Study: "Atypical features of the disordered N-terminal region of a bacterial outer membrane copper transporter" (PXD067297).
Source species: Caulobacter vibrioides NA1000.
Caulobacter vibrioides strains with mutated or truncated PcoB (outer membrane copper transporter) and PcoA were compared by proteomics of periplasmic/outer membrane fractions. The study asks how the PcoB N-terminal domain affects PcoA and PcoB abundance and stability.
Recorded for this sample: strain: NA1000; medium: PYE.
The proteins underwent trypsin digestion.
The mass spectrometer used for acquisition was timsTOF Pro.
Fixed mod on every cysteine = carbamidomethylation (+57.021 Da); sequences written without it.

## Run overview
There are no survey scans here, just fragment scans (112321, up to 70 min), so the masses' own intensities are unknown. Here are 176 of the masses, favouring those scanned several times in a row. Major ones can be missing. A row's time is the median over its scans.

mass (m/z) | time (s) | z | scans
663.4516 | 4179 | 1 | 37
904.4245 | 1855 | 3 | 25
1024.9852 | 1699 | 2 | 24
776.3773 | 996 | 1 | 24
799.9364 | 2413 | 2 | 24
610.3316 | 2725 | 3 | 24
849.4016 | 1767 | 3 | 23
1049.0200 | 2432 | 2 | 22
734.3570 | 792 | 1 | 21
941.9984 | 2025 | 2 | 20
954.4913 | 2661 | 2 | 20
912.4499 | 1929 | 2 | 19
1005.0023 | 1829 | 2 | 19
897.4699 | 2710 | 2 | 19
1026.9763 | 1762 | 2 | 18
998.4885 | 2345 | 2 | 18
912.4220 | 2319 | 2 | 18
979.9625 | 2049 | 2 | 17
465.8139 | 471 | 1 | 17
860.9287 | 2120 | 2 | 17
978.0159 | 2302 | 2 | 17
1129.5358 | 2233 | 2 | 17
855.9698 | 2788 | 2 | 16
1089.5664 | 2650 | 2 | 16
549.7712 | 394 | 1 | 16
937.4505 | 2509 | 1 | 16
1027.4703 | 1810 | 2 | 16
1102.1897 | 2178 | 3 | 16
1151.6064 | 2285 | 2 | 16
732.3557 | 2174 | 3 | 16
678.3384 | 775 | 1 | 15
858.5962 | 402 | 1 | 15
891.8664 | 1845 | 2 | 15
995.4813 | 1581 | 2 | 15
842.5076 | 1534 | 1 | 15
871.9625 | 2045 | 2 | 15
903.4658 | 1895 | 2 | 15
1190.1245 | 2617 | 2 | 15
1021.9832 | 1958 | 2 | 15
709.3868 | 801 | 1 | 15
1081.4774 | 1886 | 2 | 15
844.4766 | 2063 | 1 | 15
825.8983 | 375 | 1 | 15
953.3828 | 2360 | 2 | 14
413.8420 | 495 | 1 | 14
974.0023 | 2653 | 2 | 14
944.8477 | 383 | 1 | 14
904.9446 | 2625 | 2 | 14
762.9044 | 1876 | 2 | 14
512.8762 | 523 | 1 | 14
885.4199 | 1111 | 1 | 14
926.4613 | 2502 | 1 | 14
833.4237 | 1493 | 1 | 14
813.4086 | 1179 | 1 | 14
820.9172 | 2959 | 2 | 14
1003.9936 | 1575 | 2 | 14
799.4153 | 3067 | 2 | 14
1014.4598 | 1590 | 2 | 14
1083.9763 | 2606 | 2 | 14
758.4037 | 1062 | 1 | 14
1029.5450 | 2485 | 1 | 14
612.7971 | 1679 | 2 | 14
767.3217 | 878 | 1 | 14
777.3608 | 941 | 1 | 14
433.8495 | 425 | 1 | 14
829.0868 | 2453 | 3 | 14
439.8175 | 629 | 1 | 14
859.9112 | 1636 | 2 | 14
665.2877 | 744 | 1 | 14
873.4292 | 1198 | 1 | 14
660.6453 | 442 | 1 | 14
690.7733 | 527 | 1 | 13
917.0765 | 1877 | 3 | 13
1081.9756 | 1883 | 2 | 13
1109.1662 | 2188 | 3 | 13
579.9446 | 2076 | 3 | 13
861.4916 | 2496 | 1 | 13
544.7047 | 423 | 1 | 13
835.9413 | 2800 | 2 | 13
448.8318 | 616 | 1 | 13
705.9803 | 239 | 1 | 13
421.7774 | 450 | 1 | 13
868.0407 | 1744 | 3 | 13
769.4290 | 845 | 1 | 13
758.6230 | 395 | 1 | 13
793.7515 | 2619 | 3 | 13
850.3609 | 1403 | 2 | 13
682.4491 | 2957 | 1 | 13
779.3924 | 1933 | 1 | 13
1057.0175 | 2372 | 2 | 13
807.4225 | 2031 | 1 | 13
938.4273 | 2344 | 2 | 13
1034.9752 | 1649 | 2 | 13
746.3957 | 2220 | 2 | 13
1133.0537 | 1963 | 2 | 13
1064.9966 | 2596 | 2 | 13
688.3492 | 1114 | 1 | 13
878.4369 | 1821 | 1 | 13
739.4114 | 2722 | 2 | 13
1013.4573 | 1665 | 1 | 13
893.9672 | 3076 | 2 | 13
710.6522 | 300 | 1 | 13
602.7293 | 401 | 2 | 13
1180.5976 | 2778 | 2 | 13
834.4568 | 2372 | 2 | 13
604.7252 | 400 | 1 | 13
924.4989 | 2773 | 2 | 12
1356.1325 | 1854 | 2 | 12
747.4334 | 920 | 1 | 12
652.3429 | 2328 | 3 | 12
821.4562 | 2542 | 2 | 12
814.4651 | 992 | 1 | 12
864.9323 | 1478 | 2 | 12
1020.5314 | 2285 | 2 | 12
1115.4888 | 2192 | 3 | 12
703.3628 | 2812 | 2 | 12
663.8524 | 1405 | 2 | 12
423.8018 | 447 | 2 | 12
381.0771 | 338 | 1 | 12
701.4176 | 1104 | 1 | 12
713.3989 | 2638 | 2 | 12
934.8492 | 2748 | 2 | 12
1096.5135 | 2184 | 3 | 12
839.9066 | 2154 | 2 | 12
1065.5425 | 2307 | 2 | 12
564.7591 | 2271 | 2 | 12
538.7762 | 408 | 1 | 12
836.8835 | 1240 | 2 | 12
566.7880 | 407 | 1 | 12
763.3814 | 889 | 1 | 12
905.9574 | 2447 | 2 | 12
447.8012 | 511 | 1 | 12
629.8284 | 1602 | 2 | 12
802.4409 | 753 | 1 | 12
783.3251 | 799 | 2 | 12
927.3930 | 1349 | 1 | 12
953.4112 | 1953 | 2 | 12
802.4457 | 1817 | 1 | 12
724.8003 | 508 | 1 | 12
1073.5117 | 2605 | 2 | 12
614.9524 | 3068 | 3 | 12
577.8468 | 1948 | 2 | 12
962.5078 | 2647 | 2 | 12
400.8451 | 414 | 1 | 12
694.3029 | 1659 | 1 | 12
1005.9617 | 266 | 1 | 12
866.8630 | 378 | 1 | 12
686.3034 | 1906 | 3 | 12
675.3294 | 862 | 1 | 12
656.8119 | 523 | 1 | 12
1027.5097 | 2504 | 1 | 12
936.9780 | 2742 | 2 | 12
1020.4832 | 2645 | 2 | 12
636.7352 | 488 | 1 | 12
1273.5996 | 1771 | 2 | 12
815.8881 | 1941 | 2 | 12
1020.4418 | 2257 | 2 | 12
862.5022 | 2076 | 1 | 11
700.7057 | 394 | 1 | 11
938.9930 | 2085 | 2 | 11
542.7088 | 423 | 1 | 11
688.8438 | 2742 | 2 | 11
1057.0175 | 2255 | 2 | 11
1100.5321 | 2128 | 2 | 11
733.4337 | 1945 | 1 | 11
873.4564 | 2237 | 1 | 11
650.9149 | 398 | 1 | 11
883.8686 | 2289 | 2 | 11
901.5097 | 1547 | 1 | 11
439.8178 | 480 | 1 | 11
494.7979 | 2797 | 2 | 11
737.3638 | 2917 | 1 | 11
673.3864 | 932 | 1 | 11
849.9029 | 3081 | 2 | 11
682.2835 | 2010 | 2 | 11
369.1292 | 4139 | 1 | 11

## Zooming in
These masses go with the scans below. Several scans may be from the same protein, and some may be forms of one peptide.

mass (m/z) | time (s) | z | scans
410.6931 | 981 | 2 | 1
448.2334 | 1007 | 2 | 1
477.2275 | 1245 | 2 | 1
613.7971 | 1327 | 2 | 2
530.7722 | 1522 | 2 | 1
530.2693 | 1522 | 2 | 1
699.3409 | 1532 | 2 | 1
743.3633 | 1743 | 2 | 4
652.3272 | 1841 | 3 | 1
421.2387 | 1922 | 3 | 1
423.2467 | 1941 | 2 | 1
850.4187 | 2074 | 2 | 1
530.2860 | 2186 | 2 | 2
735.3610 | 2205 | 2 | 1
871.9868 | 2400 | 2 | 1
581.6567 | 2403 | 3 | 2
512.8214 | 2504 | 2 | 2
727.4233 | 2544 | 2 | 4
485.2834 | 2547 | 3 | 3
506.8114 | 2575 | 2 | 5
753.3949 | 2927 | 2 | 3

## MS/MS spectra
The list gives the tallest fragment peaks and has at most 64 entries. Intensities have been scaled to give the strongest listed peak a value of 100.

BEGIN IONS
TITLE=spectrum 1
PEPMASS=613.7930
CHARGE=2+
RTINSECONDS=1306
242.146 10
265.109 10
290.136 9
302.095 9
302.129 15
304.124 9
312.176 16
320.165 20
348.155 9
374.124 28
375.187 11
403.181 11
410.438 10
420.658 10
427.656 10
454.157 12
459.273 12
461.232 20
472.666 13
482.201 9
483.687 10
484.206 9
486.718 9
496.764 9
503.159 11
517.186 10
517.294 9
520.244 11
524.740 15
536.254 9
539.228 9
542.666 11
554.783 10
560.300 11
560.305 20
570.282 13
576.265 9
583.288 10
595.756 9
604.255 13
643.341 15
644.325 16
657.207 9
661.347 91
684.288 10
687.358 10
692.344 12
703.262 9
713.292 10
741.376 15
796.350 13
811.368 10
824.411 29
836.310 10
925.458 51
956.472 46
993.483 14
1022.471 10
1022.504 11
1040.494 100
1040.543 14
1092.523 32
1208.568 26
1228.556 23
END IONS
Peak labels: 560.305 (y5), 661.347 (y6 +T), 824.411 (y7 +Y), 925.458 (y8 +T), 1040.494 (y9 +D), 570.282 (y10^2 +V), 302.129 (b3 +SVD), 403.181 (b4 +T), 643.341 (y6-H2O), 644.325 (y6-NH3), 1022.471 (y9-H2O), 375.187 (a4)
Candidate peptides:
#1 SVDTYTLQDGK - firm

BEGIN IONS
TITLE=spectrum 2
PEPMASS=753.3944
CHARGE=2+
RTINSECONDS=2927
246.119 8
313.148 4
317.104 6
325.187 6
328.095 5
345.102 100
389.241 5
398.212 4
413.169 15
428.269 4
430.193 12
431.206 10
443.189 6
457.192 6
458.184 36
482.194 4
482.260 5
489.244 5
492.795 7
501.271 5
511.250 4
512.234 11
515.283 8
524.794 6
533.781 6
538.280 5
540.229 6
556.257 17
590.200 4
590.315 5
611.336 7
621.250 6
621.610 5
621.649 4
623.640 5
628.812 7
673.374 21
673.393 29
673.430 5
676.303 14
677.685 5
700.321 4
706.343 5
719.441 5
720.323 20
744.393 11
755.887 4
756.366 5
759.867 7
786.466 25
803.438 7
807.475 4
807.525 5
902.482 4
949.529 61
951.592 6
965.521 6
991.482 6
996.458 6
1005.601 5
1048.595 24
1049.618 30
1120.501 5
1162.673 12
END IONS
Peak labels: 786.466 (y7), 949.529 (y8 +Y), 1048.595 (y9 +V), 345.102 (b3 +NDN[Deamidated]), 458.184 (b4 +I), 720.323 (b6 +VY), 540.229 (b5-NH3), 317.104 (a3), 430.193 (a4), 744.393 (precursor-H2O^2)
Candidate peptides:
#1 NDN[Deamidated]IVYIGDLIQK - tentative
#2 N[Deamidated]DNIVYIGDLIQK - speculative
The doubt is over which residue is modified.

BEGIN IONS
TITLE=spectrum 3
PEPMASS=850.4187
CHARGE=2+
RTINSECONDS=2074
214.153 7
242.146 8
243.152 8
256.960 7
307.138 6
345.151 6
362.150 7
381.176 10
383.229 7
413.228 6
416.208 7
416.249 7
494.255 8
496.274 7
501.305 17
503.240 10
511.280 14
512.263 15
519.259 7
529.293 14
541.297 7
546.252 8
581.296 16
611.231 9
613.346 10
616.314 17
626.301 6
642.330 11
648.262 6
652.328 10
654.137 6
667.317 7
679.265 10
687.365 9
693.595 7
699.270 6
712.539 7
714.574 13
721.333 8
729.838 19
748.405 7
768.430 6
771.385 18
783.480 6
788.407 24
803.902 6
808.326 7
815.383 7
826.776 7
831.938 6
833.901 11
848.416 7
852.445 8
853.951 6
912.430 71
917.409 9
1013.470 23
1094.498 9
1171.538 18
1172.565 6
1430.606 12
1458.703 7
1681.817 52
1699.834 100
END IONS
Peak labels: 815.383 (y8), 912.430 (y9 +P), 1013.470 (y10 +T), 1171.538 (y12 +SA), 1458.703 (y15 +SSL), 729.838 (y15^2), 242.146 (b2 +QL), 416.208 (b4 +SS), 529.293 (b5 +L), 687.365 (b7 +SA), 788.407 (b8 +T), 511.280 (b5-H2O), 512.263 (b5-NH3), 771.385 (b8-NH3), 214.153 (a2), 501.305 (a5), 1699.834 (precursor)
Candidate peptides:
#1 QLSSLSATPVGASMVHD - fair

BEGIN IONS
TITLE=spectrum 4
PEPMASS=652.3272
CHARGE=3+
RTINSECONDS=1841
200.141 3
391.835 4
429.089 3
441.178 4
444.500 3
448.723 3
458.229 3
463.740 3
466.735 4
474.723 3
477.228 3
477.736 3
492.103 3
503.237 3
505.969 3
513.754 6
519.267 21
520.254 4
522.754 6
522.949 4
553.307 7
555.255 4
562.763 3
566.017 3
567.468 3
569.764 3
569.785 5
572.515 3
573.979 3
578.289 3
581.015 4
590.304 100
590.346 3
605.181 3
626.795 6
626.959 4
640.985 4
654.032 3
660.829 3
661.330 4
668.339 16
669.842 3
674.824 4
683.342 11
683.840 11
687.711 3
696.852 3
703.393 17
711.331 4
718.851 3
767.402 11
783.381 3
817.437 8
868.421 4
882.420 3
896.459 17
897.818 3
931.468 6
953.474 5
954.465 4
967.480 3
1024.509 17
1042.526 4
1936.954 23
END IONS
Peak labels: 519.267 (y4), 590.304 (y5 +A), 703.393 (y6 +L), 817.437 (y7 +N), 931.468 (y8 +N), 553.307 (b5), 668.339 (b6 +D), 767.402 (b7 +V), 896.459 (b8 +E), 448.723 (b8^2), 953.474 (b9 +G), 1024.509 (b10 +A), 569.785 (b11^2 +N), 626.795 (b12^2 +N), 683.342 (b13^2 +L), 718.851 (b14^2 +A), 1042.526 (y10-NH3), 674.824 (b13-NH3^2), 882.420 (b17-NH3^2), 683.840 (b13^2 M+1)
Candidate peptides:
#1 LARPDDVEGANNLACALR - firm

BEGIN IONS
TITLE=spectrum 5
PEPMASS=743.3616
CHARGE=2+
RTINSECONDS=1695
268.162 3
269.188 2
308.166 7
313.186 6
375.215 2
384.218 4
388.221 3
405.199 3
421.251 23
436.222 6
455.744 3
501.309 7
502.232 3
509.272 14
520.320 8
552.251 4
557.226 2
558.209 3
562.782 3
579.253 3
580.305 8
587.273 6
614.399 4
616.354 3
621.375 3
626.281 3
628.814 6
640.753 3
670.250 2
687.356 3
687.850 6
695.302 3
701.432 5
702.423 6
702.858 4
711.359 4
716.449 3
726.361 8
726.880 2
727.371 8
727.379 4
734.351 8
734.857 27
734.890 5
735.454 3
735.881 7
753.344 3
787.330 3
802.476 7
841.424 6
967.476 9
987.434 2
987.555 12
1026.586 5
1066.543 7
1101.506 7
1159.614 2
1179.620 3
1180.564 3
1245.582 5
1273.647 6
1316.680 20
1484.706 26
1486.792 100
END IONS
Peak labels: 509.272 (y4), 580.305 (y5 +A), 727.379 (y6 +F), 841.424 (y7 +N), 587.273 (y10^2 +ANM[Oxidation]), 313.186 (b3 +QLA), 384.218 (b4 +A), 711.359 (precursor-CH4SO^2), 734.351 (precursor-H2O^2), 734.857 (precursor-NH3^2)
Candidate peptides:
#1 QLAANM[Oxidation]NFASFQK - fair

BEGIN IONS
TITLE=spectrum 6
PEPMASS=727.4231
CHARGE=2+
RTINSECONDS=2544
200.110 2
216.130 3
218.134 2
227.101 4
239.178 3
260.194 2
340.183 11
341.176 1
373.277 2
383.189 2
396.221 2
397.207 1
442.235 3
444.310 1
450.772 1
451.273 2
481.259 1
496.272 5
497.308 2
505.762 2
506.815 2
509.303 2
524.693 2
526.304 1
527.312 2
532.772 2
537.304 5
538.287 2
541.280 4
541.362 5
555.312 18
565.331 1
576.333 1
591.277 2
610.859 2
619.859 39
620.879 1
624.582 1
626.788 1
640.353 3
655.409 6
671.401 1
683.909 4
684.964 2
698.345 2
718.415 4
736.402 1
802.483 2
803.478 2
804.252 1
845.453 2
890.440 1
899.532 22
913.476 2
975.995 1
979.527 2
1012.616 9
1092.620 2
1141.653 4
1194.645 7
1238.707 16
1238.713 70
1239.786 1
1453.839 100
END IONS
Peak labels: 260.194 (y2 +LK), 373.277 (y3 +L), 444.310 (y4 +A), 541.362 (y5 +P), 655.409 (y6 +N), 802.483 (y7 +F), 899.532 (y8 +P), 1012.616 (y9 +L), 506.815 (y9^2), 1141.653 (y10 +E), 1238.713 (y11 +P), 619.859 (y11^2), 683.909 (y12^2 +K), 216.130 (b2 +SK), 442.235 (b4 +PE), 555.312 (b5 +L), 913.476 (b8 +PFN), 505.762 (b9^2 +P), 541.280 (b10^2 +A), 1194.645 (b11 +L), 610.859 (y11-H2O^2), 537.304 (b5-H2O), 538.287 (b5-NH3), 532.772 (b10-NH3^2), 527.312 (a5), 718.415 (precursor-H2O^2), 1453.839 (precursor), 227.101 (internal PE), 340.183 (internal PEL), 396.221 (internal NPAL), 698.345 (internal PELPFN)
Candidate peptides:
#1 SKPELPFNPALLK - firm

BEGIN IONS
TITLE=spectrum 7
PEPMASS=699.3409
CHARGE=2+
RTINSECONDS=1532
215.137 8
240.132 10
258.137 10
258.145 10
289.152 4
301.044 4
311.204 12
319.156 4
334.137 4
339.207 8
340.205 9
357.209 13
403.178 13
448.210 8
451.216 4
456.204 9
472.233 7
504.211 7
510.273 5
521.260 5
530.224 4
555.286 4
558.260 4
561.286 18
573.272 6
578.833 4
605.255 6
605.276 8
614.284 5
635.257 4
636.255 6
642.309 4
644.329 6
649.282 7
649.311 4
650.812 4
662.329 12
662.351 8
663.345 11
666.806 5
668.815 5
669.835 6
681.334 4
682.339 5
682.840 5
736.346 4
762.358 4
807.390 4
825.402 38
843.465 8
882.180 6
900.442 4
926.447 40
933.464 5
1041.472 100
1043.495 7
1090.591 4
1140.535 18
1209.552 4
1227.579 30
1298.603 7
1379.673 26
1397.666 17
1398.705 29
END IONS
Peak labels: 319.156 (y3 +DGK), 448.210 (y4 +Q[Deamidated]), 561.286 (y5 +L), 662.329 (y6 +T), 825.402 (y7 +Y), 926.447 (y8 +T), 1041.472 (y9 +D), 1140.535 (y10 +V), 1227.579 (y11 +S), 614.284 (y11^2), 1298.603 (y12 +A), 258.145 (b3 +VAS), 357.209 (b4 +V), 472.233 (b5 +D), 736.346 (b7 +TY), 644.329 (y6-H2O), 807.390 (y7-H2O), 1209.552 (y11-H2O), 605.276 (y11-H2O^2), 240.132 (b3-H2O), 339.207 (b4-H2O), 555.286 (b6-H2O), 1397.666 (precursor), 215.137 (internal TL), 403.178 (internal SVDT)
Candidate peptides:
#1 VASVDTYTLQ[Deamidated]DGK - firm

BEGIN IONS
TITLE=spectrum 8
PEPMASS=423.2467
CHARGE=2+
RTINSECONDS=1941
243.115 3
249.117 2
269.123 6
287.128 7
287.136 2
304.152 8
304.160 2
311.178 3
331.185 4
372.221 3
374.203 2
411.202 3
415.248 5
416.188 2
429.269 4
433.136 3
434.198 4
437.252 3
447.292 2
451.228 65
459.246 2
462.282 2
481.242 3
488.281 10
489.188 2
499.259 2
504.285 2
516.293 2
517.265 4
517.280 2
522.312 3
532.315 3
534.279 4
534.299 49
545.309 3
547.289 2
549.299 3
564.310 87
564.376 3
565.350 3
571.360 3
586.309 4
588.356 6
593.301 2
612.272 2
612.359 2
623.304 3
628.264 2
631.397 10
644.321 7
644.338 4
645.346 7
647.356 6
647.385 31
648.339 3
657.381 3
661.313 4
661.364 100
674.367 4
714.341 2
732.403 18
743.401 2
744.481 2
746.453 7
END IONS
Peak labels: 304.160 (y2 +ER), 451.228 (y3 +F), 564.310 (y4 +L), 661.364 (y5 +P), 331.185 (y5^2), 732.403 (y6 +A), 287.136 (y2-NH3), 434.198 (y3-NH3), 547.289 (y4-NH3), 644.338 (y5-NH3)
Candidate peptides:
#1 LAPLFER - firm

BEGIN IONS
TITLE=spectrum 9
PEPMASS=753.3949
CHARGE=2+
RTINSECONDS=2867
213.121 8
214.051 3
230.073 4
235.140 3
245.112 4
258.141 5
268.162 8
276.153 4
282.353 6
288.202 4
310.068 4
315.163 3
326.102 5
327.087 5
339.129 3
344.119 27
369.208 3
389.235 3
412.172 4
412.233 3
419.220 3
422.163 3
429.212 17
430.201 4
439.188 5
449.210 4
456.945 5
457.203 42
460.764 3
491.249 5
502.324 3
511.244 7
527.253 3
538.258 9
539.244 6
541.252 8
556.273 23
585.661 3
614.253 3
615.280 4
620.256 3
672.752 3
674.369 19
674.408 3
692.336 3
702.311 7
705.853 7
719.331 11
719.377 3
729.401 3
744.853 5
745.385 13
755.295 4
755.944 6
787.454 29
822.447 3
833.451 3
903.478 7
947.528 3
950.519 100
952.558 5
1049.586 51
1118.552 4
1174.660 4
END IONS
Peak labels: 276.153 (y2 +Q[Deamidated]K), 389.235 (y3 +I), 502.324 (y4 +L), 674.369 (y6 +GD), 787.454 (y7 +I), 950.519 (y8 +Y), 1049.586 (y9 +V), 230.073 (b2 +ND), 344.119 (b3 +N), 457.203 (b4 +I), 556.273 (b5 +V), 719.331 (b6 +Y), 439.188 (b4-H2O), 538.258 (b5-H2O), 539.244 (b5-NH3), 702.311 (b6-NH3)
Candidate peptides:
#1 NDNIVYIGDLIQ[Deamidated]K - firm

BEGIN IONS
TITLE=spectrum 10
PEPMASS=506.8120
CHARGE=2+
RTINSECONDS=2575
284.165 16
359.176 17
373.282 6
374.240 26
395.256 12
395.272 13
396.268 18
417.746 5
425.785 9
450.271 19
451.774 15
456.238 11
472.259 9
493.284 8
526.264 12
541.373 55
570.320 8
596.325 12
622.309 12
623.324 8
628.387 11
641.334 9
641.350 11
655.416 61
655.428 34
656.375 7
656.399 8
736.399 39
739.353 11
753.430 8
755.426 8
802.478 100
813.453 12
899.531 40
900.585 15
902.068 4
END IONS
Relative to scan 6, this peptide measures about 441.22 Da lighter. The peaks in common include scan 6's y3, y5, y6, y7 and y8. Moved by the same mass: that scan's b8 to 472.259 (b4 here), b11 to 753.430 (b7 here).
Peak labels: 373.282 (y3 +LLK), 541.373 (y5 +PA), 655.416 (y6 +N), 802.478 (y7 +F), 899.531 (y8 +P), 450.271 (y8^2), 472.259 (b4), 753.430 (b7 +PAL), 623.324 (b6-NH3), 736.399 (b7-NH3)
Candidate peptides:
#1 LPFNPALLK - firm

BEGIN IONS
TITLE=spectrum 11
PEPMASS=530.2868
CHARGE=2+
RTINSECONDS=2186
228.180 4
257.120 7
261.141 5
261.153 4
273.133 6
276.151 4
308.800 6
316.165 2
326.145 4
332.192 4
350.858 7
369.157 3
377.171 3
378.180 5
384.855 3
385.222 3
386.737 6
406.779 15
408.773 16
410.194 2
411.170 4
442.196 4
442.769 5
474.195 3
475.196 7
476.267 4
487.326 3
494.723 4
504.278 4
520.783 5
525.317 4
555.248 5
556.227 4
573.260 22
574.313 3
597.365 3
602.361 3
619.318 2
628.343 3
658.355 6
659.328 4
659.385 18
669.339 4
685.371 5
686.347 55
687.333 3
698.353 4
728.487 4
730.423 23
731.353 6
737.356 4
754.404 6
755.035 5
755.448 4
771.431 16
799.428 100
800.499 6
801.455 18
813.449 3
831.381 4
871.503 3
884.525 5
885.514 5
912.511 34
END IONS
Peak labels: 261.141 (y2 +LE), 474.195 (b4), 573.260 (b5 +V), 686.347 (b6 +L), 799.428 (b7 +L), 912.511 (b8 +L), 555.248 (b5-H2O), 556.227 (b5-NH3), 771.431 (a7)
Candidate peptides:
#1 SDRDVLLLE - firm

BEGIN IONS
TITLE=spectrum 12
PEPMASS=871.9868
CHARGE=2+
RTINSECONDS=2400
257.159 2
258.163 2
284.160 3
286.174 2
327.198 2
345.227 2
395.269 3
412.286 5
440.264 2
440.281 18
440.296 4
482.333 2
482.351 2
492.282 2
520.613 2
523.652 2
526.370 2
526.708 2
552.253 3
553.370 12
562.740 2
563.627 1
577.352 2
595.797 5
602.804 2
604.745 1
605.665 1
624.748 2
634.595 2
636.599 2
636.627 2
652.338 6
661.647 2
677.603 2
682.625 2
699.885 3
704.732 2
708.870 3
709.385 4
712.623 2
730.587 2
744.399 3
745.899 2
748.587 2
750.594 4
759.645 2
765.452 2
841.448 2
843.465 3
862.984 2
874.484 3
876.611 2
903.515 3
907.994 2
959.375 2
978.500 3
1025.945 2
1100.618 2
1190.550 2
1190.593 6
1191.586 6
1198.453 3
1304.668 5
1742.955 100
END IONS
Peak labels: 345.227 (y3 +LGR), 841.448 (y9), 978.500 (y10 +H), 1190.593 (y12 +PD), 595.797 (y12^2), 652.338 (y13^2 +L), 708.870 (y14^2 +L), 744.399 (y15^2 +A), 327.198 (b4), 440.281 (b5 +L), 553.370 (b6 +L), 765.452 (b8 +PD), 699.885 (b15^2), 862.984 (precursor-H2O^2), 1742.955 (precursor)
Candidate peptides:
#1 AALALLPDHGPVAGDLGR - fair

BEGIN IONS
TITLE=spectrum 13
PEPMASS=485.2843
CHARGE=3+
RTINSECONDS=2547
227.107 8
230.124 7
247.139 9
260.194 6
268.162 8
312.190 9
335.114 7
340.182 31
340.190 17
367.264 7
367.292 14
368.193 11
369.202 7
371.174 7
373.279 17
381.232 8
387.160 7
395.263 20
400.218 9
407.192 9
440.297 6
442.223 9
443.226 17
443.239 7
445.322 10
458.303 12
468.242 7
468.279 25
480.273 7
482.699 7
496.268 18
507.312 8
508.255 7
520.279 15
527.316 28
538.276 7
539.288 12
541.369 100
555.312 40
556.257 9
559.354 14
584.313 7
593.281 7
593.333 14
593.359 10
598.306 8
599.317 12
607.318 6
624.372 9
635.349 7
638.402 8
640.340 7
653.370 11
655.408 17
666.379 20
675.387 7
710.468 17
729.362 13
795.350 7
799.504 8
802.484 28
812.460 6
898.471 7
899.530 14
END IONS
Same neutral mass as scan 6, in a different charge state and at about the same time. Recurring here: scan 6's b5, y2, y3, y5, y6, y7 and y8.
Peak labels: 260.194 (y2 +LK), 373.279 (y3 +L), 541.369 (y5 +PA), 655.408 (y6 +N), 802.484 (y7 +F), 899.530 (y8 +P), 442.223 (b4), 555.312 (b5 +L), 400.218 (b7^2 +PF), 675.387 (y12-NH3^2), 538.276 (b5-NH3), 635.349 (b6-NH3), 527.316 (a5), 340.182 (internal PEL), 395.263 (internal PALL), 468.279 (internal KPEL), 640.340 (internal PFNPAL)
Candidate peptides:
#1 SKPELPFNPALLK - firm

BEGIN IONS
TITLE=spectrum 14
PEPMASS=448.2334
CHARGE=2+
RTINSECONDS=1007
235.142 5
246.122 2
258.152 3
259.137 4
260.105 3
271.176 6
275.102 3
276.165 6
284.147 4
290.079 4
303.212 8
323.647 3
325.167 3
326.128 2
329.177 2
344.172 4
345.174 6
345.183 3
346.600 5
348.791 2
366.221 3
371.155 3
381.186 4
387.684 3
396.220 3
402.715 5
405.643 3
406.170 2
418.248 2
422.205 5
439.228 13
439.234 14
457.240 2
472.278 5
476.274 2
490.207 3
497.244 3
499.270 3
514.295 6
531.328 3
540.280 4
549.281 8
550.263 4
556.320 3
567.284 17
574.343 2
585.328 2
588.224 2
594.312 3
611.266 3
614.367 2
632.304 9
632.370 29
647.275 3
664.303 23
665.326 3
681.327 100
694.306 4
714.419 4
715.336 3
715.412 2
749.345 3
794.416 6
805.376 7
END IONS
Peak labels: 276.165 (y2 +TR), 439.228 (y3 +Y), 567.284 (y4 +Q), 284.147 (y4^2), 681.327 (y5 +N), 794.416 (y6 +L), 329.177 (b3 +TLN), 457.240 (b4 +Q), 258.152 (y2-H2O), 259.137 (y2-NH3), 422.205 (y3-NH3), 549.281 (y4-H2O), 550.263 (y4-NH3), 664.303 (y5-NH3), 406.170 (internal NQY)
Candidate peptides:
#1 TLNQYTR - firm

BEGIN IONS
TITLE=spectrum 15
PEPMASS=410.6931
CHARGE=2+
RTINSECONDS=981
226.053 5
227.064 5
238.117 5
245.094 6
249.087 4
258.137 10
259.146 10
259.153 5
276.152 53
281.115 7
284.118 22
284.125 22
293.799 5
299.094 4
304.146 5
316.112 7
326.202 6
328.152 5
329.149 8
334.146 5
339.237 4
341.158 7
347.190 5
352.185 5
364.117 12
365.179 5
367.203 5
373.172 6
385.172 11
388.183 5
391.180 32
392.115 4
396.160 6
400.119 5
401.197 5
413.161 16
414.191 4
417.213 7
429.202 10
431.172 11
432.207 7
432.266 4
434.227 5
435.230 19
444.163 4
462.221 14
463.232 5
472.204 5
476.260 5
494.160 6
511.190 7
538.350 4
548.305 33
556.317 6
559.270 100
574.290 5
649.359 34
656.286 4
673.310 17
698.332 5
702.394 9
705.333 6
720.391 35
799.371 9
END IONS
Peak labels: 276.152 (y2 +EK), 391.180 (y3 +D), 462.221 (y4 +A), 559.270 (y5 +P), 673.310 (y6 +N), 373.172 (y3-H2O), 656.286 (y6-NH3), 328.152 (y6-H2O^2), 245.094 (b2-NH3), 341.158 (b3-H2O), 284.125 (internal PAD), 316.112 (internal ADE), 413.161 (internal PADE)
Candidate peptides:
#1 FNPADEK - firm

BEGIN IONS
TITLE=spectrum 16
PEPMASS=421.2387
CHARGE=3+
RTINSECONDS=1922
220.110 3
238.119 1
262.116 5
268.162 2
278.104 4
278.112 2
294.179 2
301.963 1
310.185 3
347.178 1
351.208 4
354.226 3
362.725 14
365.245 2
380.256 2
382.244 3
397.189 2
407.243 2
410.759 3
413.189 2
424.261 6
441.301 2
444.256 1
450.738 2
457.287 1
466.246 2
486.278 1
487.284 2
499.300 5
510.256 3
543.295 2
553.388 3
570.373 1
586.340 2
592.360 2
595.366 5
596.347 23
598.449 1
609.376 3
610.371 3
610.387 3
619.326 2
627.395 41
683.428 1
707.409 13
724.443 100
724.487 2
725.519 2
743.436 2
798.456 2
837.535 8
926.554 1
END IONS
Peak labels: 457.287 (y4), 570.373 (y5 +I), 627.395 (y6 +G), 724.443 (y7 +P), 362.725 (y7^2), 837.535 (y8 +L), 278.112 (b3 +YGG), 610.371 (y6-NH3), 707.409 (y7-NH3), 410.759 (y8-NH3^2), 262.116 (internal GGF), 268.162 (internal LPG)
Candidate peptides:
#1 YGGFLPGIRPGK - firm

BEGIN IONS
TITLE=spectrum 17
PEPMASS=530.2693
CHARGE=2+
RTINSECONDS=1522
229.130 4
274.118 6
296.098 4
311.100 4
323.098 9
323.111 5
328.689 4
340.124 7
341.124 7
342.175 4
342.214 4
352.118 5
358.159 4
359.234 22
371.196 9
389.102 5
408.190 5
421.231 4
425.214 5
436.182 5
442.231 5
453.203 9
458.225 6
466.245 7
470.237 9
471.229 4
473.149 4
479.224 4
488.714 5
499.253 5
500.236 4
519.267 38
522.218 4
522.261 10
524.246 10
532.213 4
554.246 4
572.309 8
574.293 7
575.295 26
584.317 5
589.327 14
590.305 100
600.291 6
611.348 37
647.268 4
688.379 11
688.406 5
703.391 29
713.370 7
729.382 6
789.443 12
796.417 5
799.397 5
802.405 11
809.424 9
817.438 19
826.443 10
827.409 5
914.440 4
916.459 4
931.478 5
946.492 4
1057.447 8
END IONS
Compared with scan 4, the neutral mass is about 895.44 Da lighter. The peaks in common include that scan's y4, y5, y6, y7 and y8.
Peak labels: 359.234 (y3 +ALR), 519.267 (y4 +C), 590.305 (y5 +A), 703.391 (y6 +L), 817.438 (y7 +N), 931.478 (y8 +N), 466.245 (y8^2), 470.237 (b5), 342.214 (y3-NH3), 914.440 (y8-NH3), 340.124 (b4-NH3), 453.203 (b5-NH3), 524.246 (b6-NH3), 342.175 (internal NNL)
Candidate peptides:
#1 GANNLACALR - firm

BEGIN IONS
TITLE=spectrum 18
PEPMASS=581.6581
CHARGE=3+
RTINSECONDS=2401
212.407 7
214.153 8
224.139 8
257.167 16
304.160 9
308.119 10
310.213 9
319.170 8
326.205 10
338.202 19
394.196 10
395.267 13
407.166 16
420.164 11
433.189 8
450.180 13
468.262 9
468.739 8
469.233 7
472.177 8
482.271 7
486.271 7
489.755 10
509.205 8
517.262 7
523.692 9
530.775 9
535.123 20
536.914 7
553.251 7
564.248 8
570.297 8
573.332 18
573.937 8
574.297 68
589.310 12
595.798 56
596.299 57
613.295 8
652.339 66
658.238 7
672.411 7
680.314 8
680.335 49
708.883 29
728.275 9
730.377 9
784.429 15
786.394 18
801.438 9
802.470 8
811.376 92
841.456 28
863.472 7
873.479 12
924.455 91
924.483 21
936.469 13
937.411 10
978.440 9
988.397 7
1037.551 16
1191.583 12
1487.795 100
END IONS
Peak labels: 784.429 (y8), 841.456 (y9 +G), 489.755 (y10^2 +H), 595.798 (y12^2 +PD), 652.339 (y13^2 +L), 708.883 (y14^2 +L), 1487.795 (y15 +A), 570.297 (y6-H2O), 395.267 (internal ALLP), 407.166 (internal PDHG), 596.299 (y12^2 M+1)
Candidate peptides:
#1 AALALLPDHGPVAGDLGR - good

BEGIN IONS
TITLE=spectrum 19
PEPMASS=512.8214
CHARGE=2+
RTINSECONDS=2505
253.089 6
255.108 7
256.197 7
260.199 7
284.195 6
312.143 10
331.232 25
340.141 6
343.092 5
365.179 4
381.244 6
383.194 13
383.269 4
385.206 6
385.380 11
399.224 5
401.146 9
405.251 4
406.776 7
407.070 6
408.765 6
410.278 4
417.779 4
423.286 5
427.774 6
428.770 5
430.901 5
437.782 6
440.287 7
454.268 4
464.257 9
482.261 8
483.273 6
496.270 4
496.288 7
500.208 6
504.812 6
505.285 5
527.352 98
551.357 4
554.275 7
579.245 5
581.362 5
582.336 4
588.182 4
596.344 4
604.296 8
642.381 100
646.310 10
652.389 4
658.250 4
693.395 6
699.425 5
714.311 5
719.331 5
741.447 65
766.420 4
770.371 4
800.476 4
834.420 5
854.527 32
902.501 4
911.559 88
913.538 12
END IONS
Peak labels: 260.199 (y2 +LK), 331.232 (y3 +A), 527.352 (y5 +PV), 642.381 (y6 +D), 741.447 (y7 +V), 854.527 (y8 +L), 427.774 (y8^2), 911.559 (y9 +G), 284.195 (b3 +LGL), 383.269 (b4 +V), 256.197 (a3), 383.194 (internal DPVA), 385.206 (internal GLVD)
Candidate peptides:
#1 LGLVDPVALK - firm

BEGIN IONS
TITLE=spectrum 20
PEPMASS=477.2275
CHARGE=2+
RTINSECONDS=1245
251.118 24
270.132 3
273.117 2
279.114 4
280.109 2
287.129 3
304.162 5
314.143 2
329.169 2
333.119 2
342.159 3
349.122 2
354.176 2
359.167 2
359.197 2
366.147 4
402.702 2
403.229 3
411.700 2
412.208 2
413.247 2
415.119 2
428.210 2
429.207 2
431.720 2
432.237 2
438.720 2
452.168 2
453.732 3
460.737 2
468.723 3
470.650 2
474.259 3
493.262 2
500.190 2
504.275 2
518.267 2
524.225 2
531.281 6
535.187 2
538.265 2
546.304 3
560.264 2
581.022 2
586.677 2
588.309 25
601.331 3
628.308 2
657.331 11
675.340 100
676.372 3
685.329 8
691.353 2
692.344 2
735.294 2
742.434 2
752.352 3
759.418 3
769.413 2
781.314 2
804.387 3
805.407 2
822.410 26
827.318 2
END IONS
Peak labels: 304.162 (y2 +ER), 403.229 (y3 +V), 474.259 (y4 +A), 531.281 (y5 +G), 588.309 (y6 +G), 675.340 (y7 +S), 822.410 (y8 +F), 279.114 (b2 +MF), 366.147 (b3 +S), 657.331 (y7-H2O), 329.169 (y7-H2O^2), 804.387 (y8-H2O), 402.702 (y8-H2O^2), 251.118 (a2), 273.117 (internal SGGA)
Candidate peptides:
#1 MFSGGAVER - firm

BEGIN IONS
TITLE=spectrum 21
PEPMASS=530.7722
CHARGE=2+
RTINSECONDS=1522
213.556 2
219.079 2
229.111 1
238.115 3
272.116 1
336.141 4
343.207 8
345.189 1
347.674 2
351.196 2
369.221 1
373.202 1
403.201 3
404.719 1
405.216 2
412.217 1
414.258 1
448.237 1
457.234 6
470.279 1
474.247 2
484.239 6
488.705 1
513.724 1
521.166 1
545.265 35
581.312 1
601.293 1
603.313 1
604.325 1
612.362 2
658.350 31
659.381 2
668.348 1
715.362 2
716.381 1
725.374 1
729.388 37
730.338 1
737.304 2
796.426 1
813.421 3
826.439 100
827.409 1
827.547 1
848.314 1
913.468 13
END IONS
Peak labels: 343.207 (y3 +APR), 545.265 (y5 +SD), 658.350 (y6 +L), 729.388 (y7 +A), 826.439 (y8 +P), 913.468 (y9 +S), 457.234 (y9^2), 403.201 (b4), 603.313 (b6 +LS), 404.719 (y8-H2O^2), 405.216 (y8-NH3^2), 448.237 (y9-H2O^2), 484.239 (internal PALSD)
Candidate peptides:
#1 FSPALSDAPR - firm

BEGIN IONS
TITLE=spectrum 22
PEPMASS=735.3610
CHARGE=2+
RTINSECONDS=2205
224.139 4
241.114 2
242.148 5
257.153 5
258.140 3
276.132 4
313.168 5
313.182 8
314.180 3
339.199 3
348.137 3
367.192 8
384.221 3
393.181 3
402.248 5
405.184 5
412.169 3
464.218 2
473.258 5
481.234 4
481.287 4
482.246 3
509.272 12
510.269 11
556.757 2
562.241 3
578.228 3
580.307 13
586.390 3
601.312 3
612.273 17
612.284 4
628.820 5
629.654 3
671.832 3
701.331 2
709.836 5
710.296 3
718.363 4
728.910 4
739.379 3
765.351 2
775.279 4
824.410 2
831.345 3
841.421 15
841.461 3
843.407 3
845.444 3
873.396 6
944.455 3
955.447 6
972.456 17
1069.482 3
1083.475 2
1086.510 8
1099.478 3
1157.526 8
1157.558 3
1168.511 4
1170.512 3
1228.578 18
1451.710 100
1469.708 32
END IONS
Peak labels: 509.272 (y4), 580.307 (y5 +A), 841.421 (y7 +NF), 972.456 (y8 +M), 1086.510 (y9 +N), 1157.526 (y10 +A), 1228.578 (y11 +A), 242.148 (b2 +QL), 313.182 (b3 +A), 384.221 (b4 +A), 955.447 (y8-NH3), 1069.482 (y9-NH3), 224.139 (b2-H2O), 367.192 (b4-NH3), 481.234 (b5-NH3), 612.284 (b6-NH3), 873.396 (b8-NH3), 1469.708 (precursor)
Candidate peptides:
#1 QLAANMNFASFQK - firm

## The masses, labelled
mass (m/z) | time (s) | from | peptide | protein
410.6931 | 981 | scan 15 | FNPADEK | bamE
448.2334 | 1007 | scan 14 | TLNQYTR | secY
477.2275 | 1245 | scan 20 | MFSGGAVER | secY
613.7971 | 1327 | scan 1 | SVDTYTLQDGK | bamE
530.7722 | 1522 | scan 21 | FSPALSDAPR | flbA
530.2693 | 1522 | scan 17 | GANNLACALR | flbA
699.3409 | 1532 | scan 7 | VASVDTYTLQ[Deamidated]DGK | bamE
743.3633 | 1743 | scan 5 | QLAANM[Oxidation]NFASFQK (uncertain) | secY, if the peptide is right
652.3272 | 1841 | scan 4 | LARPDDVEGANNLACALR | flbA
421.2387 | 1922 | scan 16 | YGGFLPGIRPGK | secY
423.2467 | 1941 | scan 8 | LAPLFER | flbA
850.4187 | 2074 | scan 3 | QLSSLSATPVGASMVHD (uncertain) | Uncharacterized protein (A0A0H3IZC6), if the peptide is right
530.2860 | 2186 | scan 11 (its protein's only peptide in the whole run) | SDRDVLLLE | Cupin type-2 domain-containing protein (A0A0H3C6E8) (rests on one peptide)
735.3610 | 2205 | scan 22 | QLAANMNFASFQK | secY
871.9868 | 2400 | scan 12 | AALALLPDHGPVAGDLGR (uncertain) | flbA, if the peptide is right
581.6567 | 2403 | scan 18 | AALALLPDHGPVAGDLGR | flbA
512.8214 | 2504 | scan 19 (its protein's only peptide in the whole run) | LGLVDPVALK | flmE (rests on one peptide)
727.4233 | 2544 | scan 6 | SKPELPFNPALLK | rpoA
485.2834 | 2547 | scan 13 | SKPELPFNPALLK | rpoA
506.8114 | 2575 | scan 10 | LPFNPALLK | rpoA
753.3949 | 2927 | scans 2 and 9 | NDNIVYIGDLIQ[Deamidated]K | rpoA

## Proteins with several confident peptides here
- Scans 1, 7 and 15: 3 peptides of Beta-barrel assembly machine (BAM) protein BamE (bamE, A0A0H3C826). These scans cover residues 95-114 of its 160 residues.
- Scans 2, 6, 9, 10 and 13: 3 peptides of DNA-directed RNA polymerase subunit alpha (rpoA, B8H4F8). These scans cover residues 244-256 and 273-285 of its 338 residues.
- Scans 4, 8, 17, 18 and 21: 5 peptides of Protein FlbA (flbA, P21296). These scans cover residues 116-133, 153-170, 291-300 and 357-363 of its 596 residues. Scan 12 may belong here too.
- Scans 14, 16, 20 and 22: 4 peptides of Protein translocase subunit SecY (secY, A0A0H3C710). These scans cover residues 7-19, 70-78, 120-126 and 355-366 of its 451 residues. Scan 5 may belong here too.